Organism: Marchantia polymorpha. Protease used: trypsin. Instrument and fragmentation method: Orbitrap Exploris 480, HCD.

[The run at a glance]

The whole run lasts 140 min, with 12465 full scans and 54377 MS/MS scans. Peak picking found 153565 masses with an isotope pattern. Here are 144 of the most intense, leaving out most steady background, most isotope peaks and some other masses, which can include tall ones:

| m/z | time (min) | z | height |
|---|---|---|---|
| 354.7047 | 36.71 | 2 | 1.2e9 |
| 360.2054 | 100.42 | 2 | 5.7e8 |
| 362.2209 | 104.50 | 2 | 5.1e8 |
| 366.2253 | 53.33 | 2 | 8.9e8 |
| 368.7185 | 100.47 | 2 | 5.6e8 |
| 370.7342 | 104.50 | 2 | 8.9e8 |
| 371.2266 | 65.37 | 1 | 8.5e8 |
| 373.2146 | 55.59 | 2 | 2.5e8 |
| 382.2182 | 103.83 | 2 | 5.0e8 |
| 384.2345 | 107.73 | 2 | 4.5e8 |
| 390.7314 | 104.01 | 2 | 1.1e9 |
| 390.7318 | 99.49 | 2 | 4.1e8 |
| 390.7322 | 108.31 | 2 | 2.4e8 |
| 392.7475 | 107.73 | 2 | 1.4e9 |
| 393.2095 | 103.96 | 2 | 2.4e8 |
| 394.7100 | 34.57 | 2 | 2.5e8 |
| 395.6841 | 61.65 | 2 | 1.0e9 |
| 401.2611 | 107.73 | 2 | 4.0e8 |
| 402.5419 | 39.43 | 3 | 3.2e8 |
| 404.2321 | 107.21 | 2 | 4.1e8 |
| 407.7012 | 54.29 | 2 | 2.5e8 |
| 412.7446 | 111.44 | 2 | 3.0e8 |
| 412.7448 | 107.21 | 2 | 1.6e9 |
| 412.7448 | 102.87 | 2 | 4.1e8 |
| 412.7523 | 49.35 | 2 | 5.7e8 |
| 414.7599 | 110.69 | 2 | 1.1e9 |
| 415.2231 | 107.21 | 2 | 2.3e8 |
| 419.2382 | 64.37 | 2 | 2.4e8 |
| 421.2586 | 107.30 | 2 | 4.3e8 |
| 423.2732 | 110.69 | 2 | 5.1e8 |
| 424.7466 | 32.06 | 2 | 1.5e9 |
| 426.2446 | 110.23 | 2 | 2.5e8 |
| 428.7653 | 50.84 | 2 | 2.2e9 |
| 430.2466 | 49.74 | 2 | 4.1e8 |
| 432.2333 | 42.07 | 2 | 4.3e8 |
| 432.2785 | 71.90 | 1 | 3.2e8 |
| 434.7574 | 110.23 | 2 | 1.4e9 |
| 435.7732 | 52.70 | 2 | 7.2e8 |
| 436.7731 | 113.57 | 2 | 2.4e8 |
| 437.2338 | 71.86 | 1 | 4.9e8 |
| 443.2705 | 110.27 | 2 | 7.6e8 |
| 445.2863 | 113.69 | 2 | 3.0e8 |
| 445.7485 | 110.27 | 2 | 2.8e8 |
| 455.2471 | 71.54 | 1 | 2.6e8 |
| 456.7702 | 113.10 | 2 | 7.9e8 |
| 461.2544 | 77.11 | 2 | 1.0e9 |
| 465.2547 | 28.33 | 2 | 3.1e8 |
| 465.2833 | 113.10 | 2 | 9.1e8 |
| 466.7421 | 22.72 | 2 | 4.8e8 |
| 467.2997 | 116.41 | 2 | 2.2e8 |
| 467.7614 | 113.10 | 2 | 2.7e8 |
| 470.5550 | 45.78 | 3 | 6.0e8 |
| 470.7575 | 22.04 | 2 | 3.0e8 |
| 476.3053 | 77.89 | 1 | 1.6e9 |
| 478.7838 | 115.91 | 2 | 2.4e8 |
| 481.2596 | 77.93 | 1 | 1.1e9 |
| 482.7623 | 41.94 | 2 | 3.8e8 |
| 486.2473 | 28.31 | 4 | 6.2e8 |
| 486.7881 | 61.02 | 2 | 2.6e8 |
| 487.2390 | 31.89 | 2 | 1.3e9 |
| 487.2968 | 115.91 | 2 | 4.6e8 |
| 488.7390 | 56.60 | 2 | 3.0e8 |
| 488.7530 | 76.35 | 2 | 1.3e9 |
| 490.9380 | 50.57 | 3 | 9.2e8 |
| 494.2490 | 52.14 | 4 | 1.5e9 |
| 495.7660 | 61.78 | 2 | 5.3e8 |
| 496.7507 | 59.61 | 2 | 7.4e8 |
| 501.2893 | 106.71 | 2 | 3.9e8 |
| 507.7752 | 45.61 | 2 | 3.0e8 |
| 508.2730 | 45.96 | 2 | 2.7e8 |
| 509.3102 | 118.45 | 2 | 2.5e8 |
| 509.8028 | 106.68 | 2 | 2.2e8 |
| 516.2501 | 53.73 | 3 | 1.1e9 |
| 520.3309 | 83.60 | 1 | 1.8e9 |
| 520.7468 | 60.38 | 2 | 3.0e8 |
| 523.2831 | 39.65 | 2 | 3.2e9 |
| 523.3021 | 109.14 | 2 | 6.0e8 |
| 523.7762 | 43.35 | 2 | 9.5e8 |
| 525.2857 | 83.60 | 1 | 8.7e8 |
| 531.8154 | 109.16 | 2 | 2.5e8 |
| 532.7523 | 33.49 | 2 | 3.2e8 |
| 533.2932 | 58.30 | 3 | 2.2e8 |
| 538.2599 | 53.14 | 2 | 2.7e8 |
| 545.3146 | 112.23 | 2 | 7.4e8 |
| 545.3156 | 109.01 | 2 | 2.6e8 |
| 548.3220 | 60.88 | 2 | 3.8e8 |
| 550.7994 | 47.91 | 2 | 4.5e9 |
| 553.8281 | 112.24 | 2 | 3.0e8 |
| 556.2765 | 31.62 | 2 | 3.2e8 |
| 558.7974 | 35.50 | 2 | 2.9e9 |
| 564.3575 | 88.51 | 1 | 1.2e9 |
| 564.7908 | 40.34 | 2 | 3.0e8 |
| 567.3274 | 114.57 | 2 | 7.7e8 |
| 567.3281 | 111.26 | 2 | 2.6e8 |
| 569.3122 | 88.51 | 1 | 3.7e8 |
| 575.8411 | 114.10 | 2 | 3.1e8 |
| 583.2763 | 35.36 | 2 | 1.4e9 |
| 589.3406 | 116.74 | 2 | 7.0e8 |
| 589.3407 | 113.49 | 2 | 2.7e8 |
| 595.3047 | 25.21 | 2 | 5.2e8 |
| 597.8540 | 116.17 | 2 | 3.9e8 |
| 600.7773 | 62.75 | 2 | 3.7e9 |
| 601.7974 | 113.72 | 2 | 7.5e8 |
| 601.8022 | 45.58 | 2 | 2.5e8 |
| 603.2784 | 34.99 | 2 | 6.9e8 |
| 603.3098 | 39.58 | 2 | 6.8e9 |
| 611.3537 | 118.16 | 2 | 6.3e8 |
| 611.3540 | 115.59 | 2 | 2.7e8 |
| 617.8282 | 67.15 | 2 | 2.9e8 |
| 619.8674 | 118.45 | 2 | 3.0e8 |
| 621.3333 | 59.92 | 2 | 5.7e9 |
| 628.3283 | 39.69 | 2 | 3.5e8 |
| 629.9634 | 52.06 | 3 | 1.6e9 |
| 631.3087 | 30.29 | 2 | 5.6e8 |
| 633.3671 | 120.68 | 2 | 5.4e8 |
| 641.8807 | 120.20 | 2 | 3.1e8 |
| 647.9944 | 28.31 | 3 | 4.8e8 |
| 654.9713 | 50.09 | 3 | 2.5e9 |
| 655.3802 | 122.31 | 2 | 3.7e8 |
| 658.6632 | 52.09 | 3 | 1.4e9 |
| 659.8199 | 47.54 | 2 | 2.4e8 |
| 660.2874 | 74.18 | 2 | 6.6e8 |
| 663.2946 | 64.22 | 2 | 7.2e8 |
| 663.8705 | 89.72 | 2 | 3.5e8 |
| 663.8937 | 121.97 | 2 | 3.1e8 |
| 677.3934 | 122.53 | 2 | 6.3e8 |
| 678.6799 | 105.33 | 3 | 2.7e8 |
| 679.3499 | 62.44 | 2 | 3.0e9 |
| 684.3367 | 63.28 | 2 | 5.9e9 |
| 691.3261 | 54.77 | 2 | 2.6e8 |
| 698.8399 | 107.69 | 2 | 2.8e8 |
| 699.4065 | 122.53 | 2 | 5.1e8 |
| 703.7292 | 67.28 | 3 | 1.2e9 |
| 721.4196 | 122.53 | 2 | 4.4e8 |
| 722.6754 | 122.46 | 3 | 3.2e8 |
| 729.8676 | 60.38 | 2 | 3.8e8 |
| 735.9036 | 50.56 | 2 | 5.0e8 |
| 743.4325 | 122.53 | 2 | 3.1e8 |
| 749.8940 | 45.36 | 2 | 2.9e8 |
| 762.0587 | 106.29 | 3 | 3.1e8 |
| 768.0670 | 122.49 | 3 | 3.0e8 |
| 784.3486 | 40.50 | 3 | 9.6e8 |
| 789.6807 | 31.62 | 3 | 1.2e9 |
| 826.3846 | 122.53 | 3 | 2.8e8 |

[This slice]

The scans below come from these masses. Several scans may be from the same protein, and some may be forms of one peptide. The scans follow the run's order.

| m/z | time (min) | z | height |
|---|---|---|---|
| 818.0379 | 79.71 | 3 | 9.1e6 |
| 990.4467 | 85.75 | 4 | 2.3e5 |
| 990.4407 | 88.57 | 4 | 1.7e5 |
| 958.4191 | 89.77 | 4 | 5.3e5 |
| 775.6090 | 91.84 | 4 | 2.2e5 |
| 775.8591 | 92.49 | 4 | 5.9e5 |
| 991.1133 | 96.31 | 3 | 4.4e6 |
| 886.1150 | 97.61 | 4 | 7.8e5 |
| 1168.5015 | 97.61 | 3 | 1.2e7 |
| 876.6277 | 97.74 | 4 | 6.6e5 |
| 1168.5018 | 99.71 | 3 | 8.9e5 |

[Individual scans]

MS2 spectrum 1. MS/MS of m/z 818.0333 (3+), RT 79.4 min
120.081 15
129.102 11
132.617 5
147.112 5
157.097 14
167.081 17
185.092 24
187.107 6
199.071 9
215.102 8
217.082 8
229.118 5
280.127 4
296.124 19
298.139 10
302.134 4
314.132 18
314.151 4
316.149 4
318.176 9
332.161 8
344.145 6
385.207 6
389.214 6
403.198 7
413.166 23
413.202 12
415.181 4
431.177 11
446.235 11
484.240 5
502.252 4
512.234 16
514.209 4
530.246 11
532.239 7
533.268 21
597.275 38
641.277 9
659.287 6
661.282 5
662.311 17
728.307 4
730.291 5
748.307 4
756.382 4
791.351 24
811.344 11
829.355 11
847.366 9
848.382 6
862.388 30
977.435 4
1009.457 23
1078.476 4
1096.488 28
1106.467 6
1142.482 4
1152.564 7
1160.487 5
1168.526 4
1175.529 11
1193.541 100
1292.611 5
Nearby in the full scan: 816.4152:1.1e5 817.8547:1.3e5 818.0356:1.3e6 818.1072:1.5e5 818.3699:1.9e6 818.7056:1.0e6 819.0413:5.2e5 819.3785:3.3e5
Ions assigned: 120.08 imm. F, 129.10 y1-18, 147.11 y1, 157.10 internal PS-28, 167.08 internal PS-18, 185.09 internal PS, 187.11 internal SV, 199.07 b2-18, 215.10 internal VD, 217.08 b2, 229.12 internal VE, 296.12 internal PSE-18, 298.14 b3-18, 302.13 internal SVD, 314.13 internal PSE, 314.15 internal PSF-18, 316.15 b3, 318.18 y3, 332.16 internal PSF, 344.15 internal DVE, 389.21 y4, 403.20 internal PSFA, 413.17 b4-18, 413.20 internal PSEV, 415.18 internal ESTP, 431.18 b4, 446.24 y5, 502.25 a5, 512.23 b5-18, 530.25 b5, 532.24 internal PSFAE, 533.27 y6, 597.28 y12(2+), 641.28 b6-18, 659.29 b6, 661.28 internal PSFAEE, 662.31 y7, 728.31 b7-18, 791.35 y8, 829.36 b8-18, 847.37 b8, 862.39 y9, 1009.46 y10, 1078.48 y11-18, 1096.49 y11, 1142.48 b11-18, 1160.49 b11, 1175.53 y12-18, 1193.54 y12, 1292.61 y13
Proposed peptide: ESVDVESTPSEVPSFAEESGAGNK (confidence 0.99)
From: Eukaryotic translation initiation factor 5B (AXG93_4242s1090, A0A176VVP8)

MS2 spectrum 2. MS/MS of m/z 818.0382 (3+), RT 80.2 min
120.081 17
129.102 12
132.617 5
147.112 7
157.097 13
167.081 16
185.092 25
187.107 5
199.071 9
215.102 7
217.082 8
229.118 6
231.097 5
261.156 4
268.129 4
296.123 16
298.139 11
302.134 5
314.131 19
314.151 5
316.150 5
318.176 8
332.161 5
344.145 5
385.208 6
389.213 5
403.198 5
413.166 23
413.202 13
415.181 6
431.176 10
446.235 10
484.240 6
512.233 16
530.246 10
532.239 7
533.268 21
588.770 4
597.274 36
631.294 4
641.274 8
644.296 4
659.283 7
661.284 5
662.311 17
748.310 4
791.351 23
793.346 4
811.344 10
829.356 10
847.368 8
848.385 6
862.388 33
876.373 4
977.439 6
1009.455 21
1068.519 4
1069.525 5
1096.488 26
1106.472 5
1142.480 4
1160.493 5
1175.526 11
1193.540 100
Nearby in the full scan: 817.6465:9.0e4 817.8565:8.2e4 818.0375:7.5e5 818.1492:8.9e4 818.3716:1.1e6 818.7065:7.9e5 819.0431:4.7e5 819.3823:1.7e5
Same precursor as scan 1. Recurring here: scan 1's y6, y7, y8, y9, y10, y11, y12 and y12(2+).
Ions assigned: 120.08 imm. F, 129.10 y1-18, 147.11 y1, 157.10 internal PS-28, 167.08 internal PS-18, 185.09 internal PS, 187.11 internal SV, 199.07 b2-18, 215.10 internal VD, 217.08 b2, 229.12 internal VE, 261.16 y2, 296.12 internal PSE-18, 298.14 b3-18, 302.13 internal SVD, 314.13 internal PSE, 314.15 internal PSF-18, 316.15 b3, 318.18 y3, 332.16 internal PSF, 344.15 internal DVE, 389.21 y4, 403.20 internal PSFA, 413.17 b4-18, 413.20 internal PSEV, 415.18 internal ESTP, 431.18 b4, 446.24 y5, 512.23 b5-18, 530.25 b5, 532.24 internal PSFAE, 533.27 y6, 597.27 y12(2+), 631.29 a6, 641.27 b6-18, 644.30 y7-18, 659.28 b6, 661.28 internal PSFAEE, 662.31 y7, 791.35 y8, 829.36 b8-18, 847.37 b8, 862.39 y9, 1009.46 y10, 1096.49 y11, 1142.48 b11-18, 1160.49 b11, 1175.53 y12-18, 1193.54 y12
Proposed peptide: ESVDVESTPSEVPSFAEESGAGNK (confidence 0.99)
From: Eukaryotic translation initiation factor 5B (AXG93_4242s1090, A0A176VVP8)

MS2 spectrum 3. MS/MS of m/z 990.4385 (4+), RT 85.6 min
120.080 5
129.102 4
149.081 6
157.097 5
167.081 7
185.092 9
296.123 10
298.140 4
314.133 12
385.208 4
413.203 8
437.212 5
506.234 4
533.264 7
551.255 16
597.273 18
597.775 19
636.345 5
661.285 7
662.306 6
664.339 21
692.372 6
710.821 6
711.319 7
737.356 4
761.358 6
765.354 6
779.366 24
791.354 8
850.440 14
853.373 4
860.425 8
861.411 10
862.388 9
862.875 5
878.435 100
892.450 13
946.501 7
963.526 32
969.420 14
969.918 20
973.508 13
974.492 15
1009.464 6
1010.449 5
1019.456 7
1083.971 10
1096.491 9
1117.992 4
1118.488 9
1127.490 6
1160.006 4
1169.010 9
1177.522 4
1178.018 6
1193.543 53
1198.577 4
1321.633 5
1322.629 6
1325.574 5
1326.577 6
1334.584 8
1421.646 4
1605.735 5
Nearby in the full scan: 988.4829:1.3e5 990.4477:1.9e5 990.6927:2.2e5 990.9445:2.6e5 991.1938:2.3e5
Against scan 2, this peptide measures about 1506.63 Da heavier. Recurring here: scan 2's y6, y7, y8, y9, y10, y11, y12 and y12(2+).
Ions assigned: 120.08 imm. F, 129.10 y1-18, 296.12 internal PSE-18, 314.13 internal PSE, 413.20 internal PSEV, 506.23 b9-18(2+), 533.26 y6, 597.27 y12(2+), 597.78 y12(2+) 13C, 661.29 b11(2+), 662.31 y7, 710.82 b12(2+), 711.32 y14(2+), 791.35 y8, 853.37 b15-18(2+), 862.39 y9, 969.42 b17(2+), 969.92 b17(2+) 13C, 1009.46 y10, 1010.45 b18-17(2+), 1096.49 y11, 1117.99 b20-18(2+), 1118.49 b20-17(2+), 1169.01 b21-17(2+), 1177.52 b21(2+), 1178.02 b21(2+) 13C, 1193.54 y12, 1325.57 b24-17(2+), 1421.65 y14, 1605.74 y16
Proposed peptide: KGNRVDDDEYEVSESVDVESTPSEVPSFAEESGAGNK (confidence 0.90)
From: Eukaryotic translation initiation factor 5B (AXG93_4242s1090, A0A176VVP8)

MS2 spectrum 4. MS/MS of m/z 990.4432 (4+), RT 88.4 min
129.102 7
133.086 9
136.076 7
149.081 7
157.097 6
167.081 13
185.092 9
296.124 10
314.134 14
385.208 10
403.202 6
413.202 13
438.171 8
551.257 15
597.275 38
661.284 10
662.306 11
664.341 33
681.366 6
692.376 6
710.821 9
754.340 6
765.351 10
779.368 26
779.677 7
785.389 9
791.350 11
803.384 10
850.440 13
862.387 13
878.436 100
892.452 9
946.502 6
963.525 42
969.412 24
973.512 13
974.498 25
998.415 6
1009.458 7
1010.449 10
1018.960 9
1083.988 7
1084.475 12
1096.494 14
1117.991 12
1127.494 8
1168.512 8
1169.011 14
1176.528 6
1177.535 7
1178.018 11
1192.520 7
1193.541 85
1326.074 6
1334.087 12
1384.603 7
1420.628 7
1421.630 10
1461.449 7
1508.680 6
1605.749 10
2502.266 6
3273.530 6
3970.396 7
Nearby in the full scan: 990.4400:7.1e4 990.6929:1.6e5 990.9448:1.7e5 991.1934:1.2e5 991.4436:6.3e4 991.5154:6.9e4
The same precursor as scan 3, but 3 min later. The peaks in common include that scan's y8, y9, y10, y11, y12, y12(2+), y14 and y16.
Ions assigned: 129.10 y1-18, 136.08 imm. Y, 157.10 internal PS-28, 167.08 internal PS-18, 185.09 internal PS, 296.12 internal PSE-18, 314.13 internal PSE, 413.20 internal PSEV, 597.28 y12(2+), 661.28 b11(2+), 662.31 y7, 710.82 b12(2+), 754.34 b13(2+), 785.39 b7, 791.35 y8, 803.38 y16(2+), 862.39 y9, 969.41 b17(2+), 1009.46 y10, 1010.45 b18-17(2+), 1018.96 b18(2+), 1096.49 y11, 1117.99 b20-18(2+), 1168.51 b21-18(2+), 1169.01 b21-17(2+), 1176.53 y12-17, 1177.54 b21(2+), 1192.52 b10, 1193.54 y12, 1334.09 b24(2+), 1420.63 b12, 1421.63 y14, 1508.68 y15, 1605.75 y16
Proposed peptide: KGNRVDDDEYEVSESVDVESTPSEVPSFAEESGAGNK (confidence 0.90)
From: Eukaryotic translation initiation factor 5B (AXG93_4242s1090, A0A176VVP8)

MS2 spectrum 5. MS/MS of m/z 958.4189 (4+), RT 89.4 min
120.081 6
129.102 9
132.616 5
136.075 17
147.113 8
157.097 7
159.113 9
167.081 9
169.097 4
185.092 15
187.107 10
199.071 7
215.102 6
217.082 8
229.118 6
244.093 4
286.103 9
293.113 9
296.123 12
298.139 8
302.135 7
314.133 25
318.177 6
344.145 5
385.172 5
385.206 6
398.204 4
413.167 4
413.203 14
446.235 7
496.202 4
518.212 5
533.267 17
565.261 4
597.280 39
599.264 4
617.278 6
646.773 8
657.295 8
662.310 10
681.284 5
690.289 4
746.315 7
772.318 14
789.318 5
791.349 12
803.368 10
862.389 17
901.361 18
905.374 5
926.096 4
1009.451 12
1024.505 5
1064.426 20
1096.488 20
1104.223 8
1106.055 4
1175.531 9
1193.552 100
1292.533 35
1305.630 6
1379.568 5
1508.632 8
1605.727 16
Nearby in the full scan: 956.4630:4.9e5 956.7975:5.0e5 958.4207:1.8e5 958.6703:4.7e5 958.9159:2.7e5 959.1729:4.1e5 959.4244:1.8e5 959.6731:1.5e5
Relative to scan 3, the neutral mass is about 128.08 Da lighter. The peaks in common include scan 3's y7, y8, y9, y10, y11, y12, y12(2+) and y16. Moved by the same mass, divided by the ion's charge: scan 3's b12(2+) to 646.77 (b11(2+) here), b17(2+) to 905.37 (b16(2+) here).
Ions assigned: 120.08 imm. F, 129.10 y1-18, 136.08 imm. Y, 147.11 y1, 157.10 internal PS-28, 159.11 internal VS-28, 167.08 internal PS-18, 169.10 internal VS-18, 185.09 internal PS, 187.11 internal VS, 199.07 internal SE-18, 215.10 internal VD, 217.08 internal SE, 229.12 internal EV, 293.11 internal EY, 296.12 internal PSE-18, 302.14 internal SVD, 314.13 internal PSE, 318.18 y3, 344.15 internal DVE, 413.20 internal PSEV, 446.24 y5, 533.27 y6, 597.28 y12(2+), 646.77 b11(2+), 657.30 b6, 662.31 y7, 681.28 b12-18(2+), 690.29 b12(2+), 772.32 b7, 789.32 b14-18(2+), 791.35 y8, 803.37 y16(2+), 862.39 y9, 901.36 b8, 905.37 b16(2+), 1009.45 y10, 1064.43 b9, 1096.49 y11, 1175.53 y12-18, 1193.55 y12, 1292.53 b11, 1379.57 b12, 1605.73 y16
Proposed peptide: GNRVDDDEYEVSESVDVESTPSEVPSFAEESGAGNK (confidence 0.99)
From: Eukaryotic translation initiation factor 5B (AXG93_4242s1090, A0A176VVP8)

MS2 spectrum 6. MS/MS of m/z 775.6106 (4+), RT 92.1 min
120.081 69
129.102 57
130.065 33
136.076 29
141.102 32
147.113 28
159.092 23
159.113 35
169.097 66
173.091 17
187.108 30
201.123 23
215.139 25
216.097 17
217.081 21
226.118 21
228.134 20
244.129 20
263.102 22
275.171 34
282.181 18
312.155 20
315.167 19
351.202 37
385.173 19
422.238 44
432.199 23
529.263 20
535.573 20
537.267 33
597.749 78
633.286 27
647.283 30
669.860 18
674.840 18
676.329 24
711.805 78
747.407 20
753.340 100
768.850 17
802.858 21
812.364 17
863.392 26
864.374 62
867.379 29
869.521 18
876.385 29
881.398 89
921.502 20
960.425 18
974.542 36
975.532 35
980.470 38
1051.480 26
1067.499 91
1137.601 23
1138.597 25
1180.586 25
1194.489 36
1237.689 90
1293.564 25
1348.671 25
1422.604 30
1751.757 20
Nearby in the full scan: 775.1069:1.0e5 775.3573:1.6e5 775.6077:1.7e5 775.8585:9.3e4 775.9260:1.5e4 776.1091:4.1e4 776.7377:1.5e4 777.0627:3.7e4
Ions assigned: 120.08 imm. F, 129.10 y1-18, 147.11 y1, 159.11 internal SV-28, 169.10 b2-17, 187.11 internal SV, 201.12 y2-17, 216.10 internal QS, 217.08 internal SE, 228.13 b5-17(2+), 263.10 internal DF, 275.17 y3, 282.18 internal PAI, 315.17 internal SVQ, 385.17 internal SEPA, 422.24 y4, 432.20 y8-18(2+), 537.27 y5, 597.75 b11(2+), 647.28 b12(2+), 674.84 y13(2+), 711.81 b13(2+), 753.34 y7, 802.86 b15-18(2+), 863.39 y8-18, 864.37 y8-17, 867.38 b16-18(2+), 876.39 b16(2+), 881.40 y8, 960.43 b18(2+), 980.47 y9, 1051.48 b20-18(2+), 1067.50 y10, 1180.59 y11, 1194.49 b11, 1293.56 b12, 1348.67 y13, 1422.60 b13, 1751.76 b16
Proposed peptide: KGTKGDDDDFDVEISEPAISVQSEDFGAK (confidence 0.90)
From: Eukaryotic translation initiation factor 5B (AXG93_4242s1090, A0A176VVP8)

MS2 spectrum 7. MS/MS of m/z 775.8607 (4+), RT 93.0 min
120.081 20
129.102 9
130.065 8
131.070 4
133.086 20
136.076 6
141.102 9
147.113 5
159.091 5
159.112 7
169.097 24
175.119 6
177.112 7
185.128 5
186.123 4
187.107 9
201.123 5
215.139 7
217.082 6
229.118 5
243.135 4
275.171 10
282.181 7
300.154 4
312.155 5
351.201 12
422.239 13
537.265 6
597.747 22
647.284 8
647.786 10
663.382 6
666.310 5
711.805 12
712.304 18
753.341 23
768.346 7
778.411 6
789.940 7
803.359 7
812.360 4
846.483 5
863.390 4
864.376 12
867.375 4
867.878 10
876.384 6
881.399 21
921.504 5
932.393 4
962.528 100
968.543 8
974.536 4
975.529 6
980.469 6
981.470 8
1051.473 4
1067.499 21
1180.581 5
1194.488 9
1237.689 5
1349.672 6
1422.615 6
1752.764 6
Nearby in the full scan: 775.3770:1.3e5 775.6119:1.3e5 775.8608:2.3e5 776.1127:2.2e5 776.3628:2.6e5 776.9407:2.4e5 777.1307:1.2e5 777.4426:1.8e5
Ions assigned: 120.08 imm. F, 129.10 y1-18, 147.11 y1, 159.11 internal SV-28, 169.10 b2-17, 185.13 internal AI, 186.12 b2, 187.11 internal SV, 201.12 y2-17, 215.14 internal EI-28, 217.08 internal SE, 229.12 internal VE, 243.14 internal EI, 275.17 y3, 282.18 internal PAI, 422.24 y4, 537.27 y5, 597.75 b11(2+), 647.28 b12(2+), 647.79 b12(2+) 13C, 666.31 y6, 711.81 b13(2+), 712.30 b13(2+) 13C, 753.34 y7, 768.35 b14(2+), 863.39 y8-18, 864.38 y8-17, 867.38 b16-18(2+), 867.88 b16-17(2+), 876.38 b16(2+), 881.40 y8, 932.39 b9, 980.47 y9, 981.47 y9 13C, 1051.47 b20-18(2+), 1067.50 y10, 1180.58 y11, 1194.49 b11
Proposed peptide: KGTKGDDDDFDVEISEPAISVQSEDFGAK via the M+1 peak (confidence 0.99)
From: Eukaryotic translation initiation factor 5B (AXG93_4242s1090, A0A176VVP8)

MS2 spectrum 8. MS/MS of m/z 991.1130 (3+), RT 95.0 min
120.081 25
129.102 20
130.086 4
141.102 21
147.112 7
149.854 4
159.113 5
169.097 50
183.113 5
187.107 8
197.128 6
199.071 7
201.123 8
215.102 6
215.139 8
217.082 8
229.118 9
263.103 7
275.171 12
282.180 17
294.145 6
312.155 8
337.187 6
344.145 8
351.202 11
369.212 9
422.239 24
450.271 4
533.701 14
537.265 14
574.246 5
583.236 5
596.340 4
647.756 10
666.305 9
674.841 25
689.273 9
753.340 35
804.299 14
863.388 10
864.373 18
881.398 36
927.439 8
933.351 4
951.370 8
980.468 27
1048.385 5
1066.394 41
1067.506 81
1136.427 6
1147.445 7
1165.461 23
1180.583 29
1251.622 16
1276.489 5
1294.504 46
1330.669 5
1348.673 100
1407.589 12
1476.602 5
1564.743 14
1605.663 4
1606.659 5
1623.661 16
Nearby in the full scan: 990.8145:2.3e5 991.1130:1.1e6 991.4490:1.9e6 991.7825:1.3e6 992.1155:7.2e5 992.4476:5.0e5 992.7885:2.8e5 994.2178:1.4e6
Relative to scan 6, this peptide measures about 128.10 Da lighter. The peaks in common include scan 6's y5, y7, y8, y9, y10, y11, y13 and y13(2+). Shifted by that mass, divided by the ion's charge: scan 6's b11 to 1066.39 (b10 here), b11(2+) to 533.70 (b10(2+) here), b12 to 1165.46 (b11 here), b12(2+) to 583.24 (b11(2+) here), b13 to 1294.50 (b12 here).
Ions assigned: 120.08 imm. F, 129.10 y1-18, 130.09 y1-17, 141.10 internal PA-28, 147.11 y1, 159.11 internal SV-28, 169.10 internal PA, 187.11 internal SV, 199.07 internal SE-18, 201.12 y2-17, 215.10 internal DV, 217.08 internal SE, 229.12 internal VE, 263.10 internal DF, 275.17 y3, 282.18 internal PAI, 344.15 internal DVE, 369.21 internal PAIS, 422.24 y4, 533.70 b10(2+), 537.27 y5, 574.25 b6, 583.24 b11(2+), 596.34 internal PAISVQ, 647.76 b12(2+), 666.31 y6, 674.84 y13(2+), 689.27 b7, 753.34 y7, 804.30 b8, 863.39 y8-18, 864.37 y8-17, 881.40 y8, 933.35 b9-18, 951.37 b9, 980.47 y9, 1048.39 b10-18, 1066.39 b10, 1067.51 y10, 1147.45 b11-18, 1165.46 b11, 1180.58 y11, 1251.62 y12, 1276.49 b12-18, 1294.50 b12, 1330.67 y13-18, 1348.67 y13, 1407.59 b13, 1476.60 b14-18, 1564.74 y15, 1605.66 b15-18, 1606.66 b15-18 13C, 1623.66 b15
Proposed peptide: GTKGDDDDFDVEISEPAISVQSEDFGAK (confidence 0.99)
From: Eukaryotic translation initiation factor 5B (AXG93_4242s1090, A0A176VVP8)

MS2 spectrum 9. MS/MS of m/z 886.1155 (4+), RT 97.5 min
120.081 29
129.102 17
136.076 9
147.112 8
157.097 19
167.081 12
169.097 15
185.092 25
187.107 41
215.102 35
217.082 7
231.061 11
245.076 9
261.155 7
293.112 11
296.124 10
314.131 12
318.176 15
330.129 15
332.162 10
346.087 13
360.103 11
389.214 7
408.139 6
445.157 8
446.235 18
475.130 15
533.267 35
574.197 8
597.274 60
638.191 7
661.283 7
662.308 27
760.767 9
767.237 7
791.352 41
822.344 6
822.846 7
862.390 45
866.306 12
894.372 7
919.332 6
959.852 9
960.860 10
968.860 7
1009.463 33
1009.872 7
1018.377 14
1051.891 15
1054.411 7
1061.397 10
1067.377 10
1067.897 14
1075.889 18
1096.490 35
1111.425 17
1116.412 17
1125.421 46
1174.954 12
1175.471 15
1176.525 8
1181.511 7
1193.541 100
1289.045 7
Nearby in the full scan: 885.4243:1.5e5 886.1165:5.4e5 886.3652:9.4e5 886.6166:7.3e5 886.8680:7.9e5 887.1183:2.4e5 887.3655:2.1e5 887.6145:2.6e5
Against scan 5, this peptide measures about 289.21 Da lighter. Recurring here: that scan's y6, y7, y8, y9, y10, y11, y12 and y12(2+).
Ions assigned: 120.08 imm. F, 129.10 y1-18, 136.08 imm. Y, 147.11 y1, 157.10 internal PS-28, 167.08 internal PS-18, 185.09 internal PS, 187.11 a2, 215.10 b2, 217.08 internal SE, 231.06 internal DD, 245.08 internal DE, 261.16 y2, 293.11 internal EY, 318.18 y3, 330.13 b3, 332.16 internal PSF, 346.09 internal DDD, 360.10 internal DDE, 389.21 y4, 408.14 internal DEY, 445.16 b4, 446.24 y5, 475.13 internal DDDE, 533.27 y6, 574.20 b5, 597.27 y12(2+), 661.28 internal PSFAEE, 662.31 y7, 791.35 y8, 862.39 y9, 866.31 b7, 1009.46 y10, 1096.49 y11, 1176.53 y12-17, 1193.54 y12, 1289.05 y25(2+)
Proposed peptide: VDDDEYEVSESVDVESTPSEVPSFAEESGAGNK plus a calcium ion in place of two protons (+37.947 Da), site not determined (confidence 0.90)
From: Eukaryotic translation initiation factor 5B (AXG93_4242s1090, A0A176VVP8)

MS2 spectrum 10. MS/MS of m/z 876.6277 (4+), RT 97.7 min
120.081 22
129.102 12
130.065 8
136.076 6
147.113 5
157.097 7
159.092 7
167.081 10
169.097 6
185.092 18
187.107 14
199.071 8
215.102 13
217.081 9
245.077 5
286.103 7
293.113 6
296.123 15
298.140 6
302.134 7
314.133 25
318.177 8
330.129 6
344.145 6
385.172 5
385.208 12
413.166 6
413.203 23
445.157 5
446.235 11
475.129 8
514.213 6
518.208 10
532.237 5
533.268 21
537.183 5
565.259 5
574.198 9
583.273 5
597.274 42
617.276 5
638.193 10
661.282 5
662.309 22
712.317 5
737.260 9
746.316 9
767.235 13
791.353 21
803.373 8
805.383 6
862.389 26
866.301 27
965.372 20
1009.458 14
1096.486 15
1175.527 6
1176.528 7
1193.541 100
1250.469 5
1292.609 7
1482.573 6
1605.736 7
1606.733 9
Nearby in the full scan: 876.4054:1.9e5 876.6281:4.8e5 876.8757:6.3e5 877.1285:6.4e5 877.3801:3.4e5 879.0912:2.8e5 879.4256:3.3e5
Compared with scan 9, this peptide measures about 37.95 Da lighter. Recurring here: scan 9's y6, y7, y8, y9, y10, y11, y12 and y12(2+).
Ions assigned: 120.08 imm. F, 129.10 y1-18, 136.08 imm. Y, 147.11 y1, 157.10 internal PS-28, 167.08 internal PS-18, 185.09 internal PS, 187.11 a2, 199.07 internal SE-18, 215.10 b2, 217.08 internal SE, 245.08 internal DE, 293.11 internal EY, 296.12 internal PSE-18, 302.13 a3, 314.13 internal PSE, 318.18 y3, 330.13 b3, 344.15 internal DVE, 413.20 internal PSEV, 445.16 b4, 446.24 y5, 475.13 internal DDDE, 532.24 internal PSFAE, 533.27 y6, 537.18 internal DEYE, 574.20 b5, 597.27 y12(2+), 661.28 internal PSFAEE, 662.31 y7, 737.26 b6, 791.35 y8, 803.37 y16(2+), 862.39 y9, 866.30 b7, 965.37 b8, 1009.46 y10, 1096.49 y11, 1175.53 y12-18, 1176.53 y12-18 13C, 1193.54 y12, 1250.47 b11-18, 1292.61 y13, 1482.57 b13, 1605.74 y16, 1606.73 y16 13C
Proposed peptide: VDDDEYEVSESVDVESTPSEVPSFAEESGAGNK (confidence 0.99)
From: Eukaryotic translation initiation factor 5B (AXG93_4242s1090, A0A176VVP8)

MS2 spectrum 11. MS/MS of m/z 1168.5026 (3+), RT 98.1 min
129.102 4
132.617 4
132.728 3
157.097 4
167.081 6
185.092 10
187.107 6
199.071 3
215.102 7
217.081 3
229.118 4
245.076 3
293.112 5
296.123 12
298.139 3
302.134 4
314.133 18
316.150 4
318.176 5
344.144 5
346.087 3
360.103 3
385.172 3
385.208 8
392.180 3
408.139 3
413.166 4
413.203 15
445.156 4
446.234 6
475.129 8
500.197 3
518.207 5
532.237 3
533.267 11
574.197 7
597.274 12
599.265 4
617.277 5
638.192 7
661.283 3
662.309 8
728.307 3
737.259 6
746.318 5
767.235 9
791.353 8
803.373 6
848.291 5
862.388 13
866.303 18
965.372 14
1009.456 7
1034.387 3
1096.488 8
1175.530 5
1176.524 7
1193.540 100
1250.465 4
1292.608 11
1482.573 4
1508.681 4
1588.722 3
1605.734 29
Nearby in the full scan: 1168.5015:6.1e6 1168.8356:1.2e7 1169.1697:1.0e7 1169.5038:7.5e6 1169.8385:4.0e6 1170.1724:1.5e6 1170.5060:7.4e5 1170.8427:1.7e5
The same neutral mass as scan 10, in a different charge state and at about the same time. Shared peaks include that scan's y9, y10, y11, y12, y12(2+), y13, y16 and y16(2+).
Ions assigned: 129.10 y1-18, 157.10 internal PS-28, 167.08 internal PS-18, 185.09 internal PS, 187.11 a2, 199.07 internal SE-18, 215.10 b2, 217.08 internal SE, 229.12 internal EV, 245.08 internal DE, 293.11 internal EY, 296.12 internal PSE-18, 298.14 internal EVS-18, 302.13 a3, 314.13 internal PSE, 316.15 internal EVS, 318.18 y3, 344.14 internal DVE, 346.09 internal DDD, 360.10 internal DDE, 392.18 internal YEV, 408.14 internal DEY, 413.20 internal PSEV, 445.16 b4, 446.23 y5, 475.13 internal DDDE, 532.24 internal PSFAE, 533.27 y6, 574.20 b5, 597.27 y12(2+), 661.28 internal PSFAEE, 662.31 y7, 737.26 b6, 791.35 y8, 803.37 y16(2+), 848.29 b7-18, 862.39 y9, 866.30 b7, 965.37 b8, 1009.46 y10, 1034.39 b9-18, 1096.49 y11, 1175.53 y12-18, 1176.52 y12-17, 1193.54 y12, 1250.47 b11-18, 1292.61 y13, 1482.57 b13, 1508.68 y15, 1588.72 y16-17, 1605.73 y16
Proposed peptide: VDDDEYEVSESVDVESTPSEVPSFAEESGAGNK (confidence 0.99)
From: Eukaryotic translation initiation factor 5B (AXG93_4242s1090, A0A176VVP8)

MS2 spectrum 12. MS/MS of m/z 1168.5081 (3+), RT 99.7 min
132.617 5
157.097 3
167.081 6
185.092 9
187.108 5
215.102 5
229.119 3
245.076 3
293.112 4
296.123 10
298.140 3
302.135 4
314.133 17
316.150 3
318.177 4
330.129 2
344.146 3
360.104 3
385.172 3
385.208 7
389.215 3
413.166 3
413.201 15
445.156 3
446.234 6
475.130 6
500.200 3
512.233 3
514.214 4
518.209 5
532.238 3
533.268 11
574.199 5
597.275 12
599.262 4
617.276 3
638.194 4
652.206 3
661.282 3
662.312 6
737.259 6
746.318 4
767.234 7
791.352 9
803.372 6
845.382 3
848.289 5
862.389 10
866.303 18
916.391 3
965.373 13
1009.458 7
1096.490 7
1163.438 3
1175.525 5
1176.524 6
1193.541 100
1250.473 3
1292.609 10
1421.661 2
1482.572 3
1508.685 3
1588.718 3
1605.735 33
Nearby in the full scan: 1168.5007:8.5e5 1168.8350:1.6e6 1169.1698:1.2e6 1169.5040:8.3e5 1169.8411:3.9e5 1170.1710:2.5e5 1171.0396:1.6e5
The same precursor as scan 11, but 2 min later. Recurring here: that scan's y10, y11, y12, y12(2+), y13, y15, y16 and y16(2+).
Ions assigned: 157.10 internal PS-28, 167.08 internal PS-18, 185.09 internal PS, 187.11 a2, 215.10 b2, 229.12 internal EV, 245.08 internal DE, 293.11 internal EY, 296.12 internal PSE-18, 298.14 internal EVS-18, 302.14 a3, 314.13 internal PSE, 316.15 internal EVS, 318.18 y3, 330.13 b3, 344.15 internal DVE, 360.10 internal DDE, 389.22 y4, 413.20 internal PSEV, 445.16 b4, 446.23 y5, 475.13 internal DDDE, 532.24 internal PSFAE, 533.27 y6, 574.20 b5, 597.28 y12(2+), 661.28 internal PSFAEE, 662.31 y7, 737.26 b6, 791.35 y8, 803.37 y16(2+), 845.38 y17-17(2+), 848.29 b7-18, 862.39 y9, 866.30 b7, 965.37 b8, 1009.46 y10, 1096.49 y11, 1163.44 b10-18, 1175.53 y12-18, 1176.52 y12-17, 1193.54 y12, 1250.47 b11-18, 1292.61 y13, 1421.66 y14, 1482.57 b13, 1508.69 y15, 1588.72 y16-17, 1605.74 y16
Proposed peptide: VDDDEYEVSESVDVESTPSEVPSFAEESGAGNK (confidence 0.90)
From: Eukaryotic translation initiation factor 5B (AXG93_4242s1090, A0A176VVP8)

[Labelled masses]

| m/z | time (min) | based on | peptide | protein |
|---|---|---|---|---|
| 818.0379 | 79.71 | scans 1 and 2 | ESVDVESTPSEVPSFAEESGAGNK | Eukaryotic translation initiation factor 5B (A0A176VVP8) |
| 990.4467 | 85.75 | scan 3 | KGNRVDDDEYEVSESVDVESTPSEVPSFAEESGAGNK | Eukaryotic translation initiation factor 5B (A0A176VVP8) |
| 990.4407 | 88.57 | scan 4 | KGNRVDDDEYEVSESVDVESTPSEVPSFAEESGAGNK | Eukaryotic translation initiation factor 5B (A0A176VVP8) |
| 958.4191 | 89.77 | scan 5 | GNRVDDDEYEVSESVDVESTPSEVPSFAEESGAGNK | Eukaryotic translation initiation factor 5B (A0A176VVP8) |
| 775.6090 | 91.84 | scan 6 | KGTKGDDDDFDVEISEPAISVQSEDFGAK | Eukaryotic translation initiation factor 5B (A0A176VVP8) |
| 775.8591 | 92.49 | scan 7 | KGTKGDDDDFDVEISEPAISVQSEDFGAK via the M+1 peak | Eukaryotic translation initiation factor 5B (A0A176VVP8) |
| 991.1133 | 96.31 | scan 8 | GTKGDDDDFDVEISEPAISVQSEDFGAK | Eukaryotic translation initiation factor 5B (A0A176VVP8) |
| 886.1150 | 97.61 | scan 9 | VDDDEYEVSESVDVESTPSEVPSFAEESGAGNK, carrying a calcium ion in place of two protons (+37.947 Da) at an undetermined site | Eukaryotic translation initiation factor 5B (A0A176VVP8) |
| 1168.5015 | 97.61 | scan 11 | VDDDEYEVSESVDVESTPSEVPSFAEESGAGNK | Eukaryotic translation initiation factor 5B (A0A176VVP8) |
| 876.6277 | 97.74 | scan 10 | VDDDEYEVSESVDVESTPSEVPSFAEESGAGNK | Eukaryotic translation initiation factor 5B (A0A176VVP8) |
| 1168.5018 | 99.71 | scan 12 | VDDDEYEVSESVDVESTPSEVPSFAEESGAGNK | Eukaryotic translation initiation factor 5B (A0A176VVP8) |

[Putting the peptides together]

- Scans 1, 2, 3, 4, 5, 6, 7, 8, 9, 10, 11 and 12: 6 peptides of Eukaryotic translation initiation factor 5B (AXG93_4242s1090, A0A176VVP8). These scans cover residues 127-163 and 171-199 of its 1601 residues.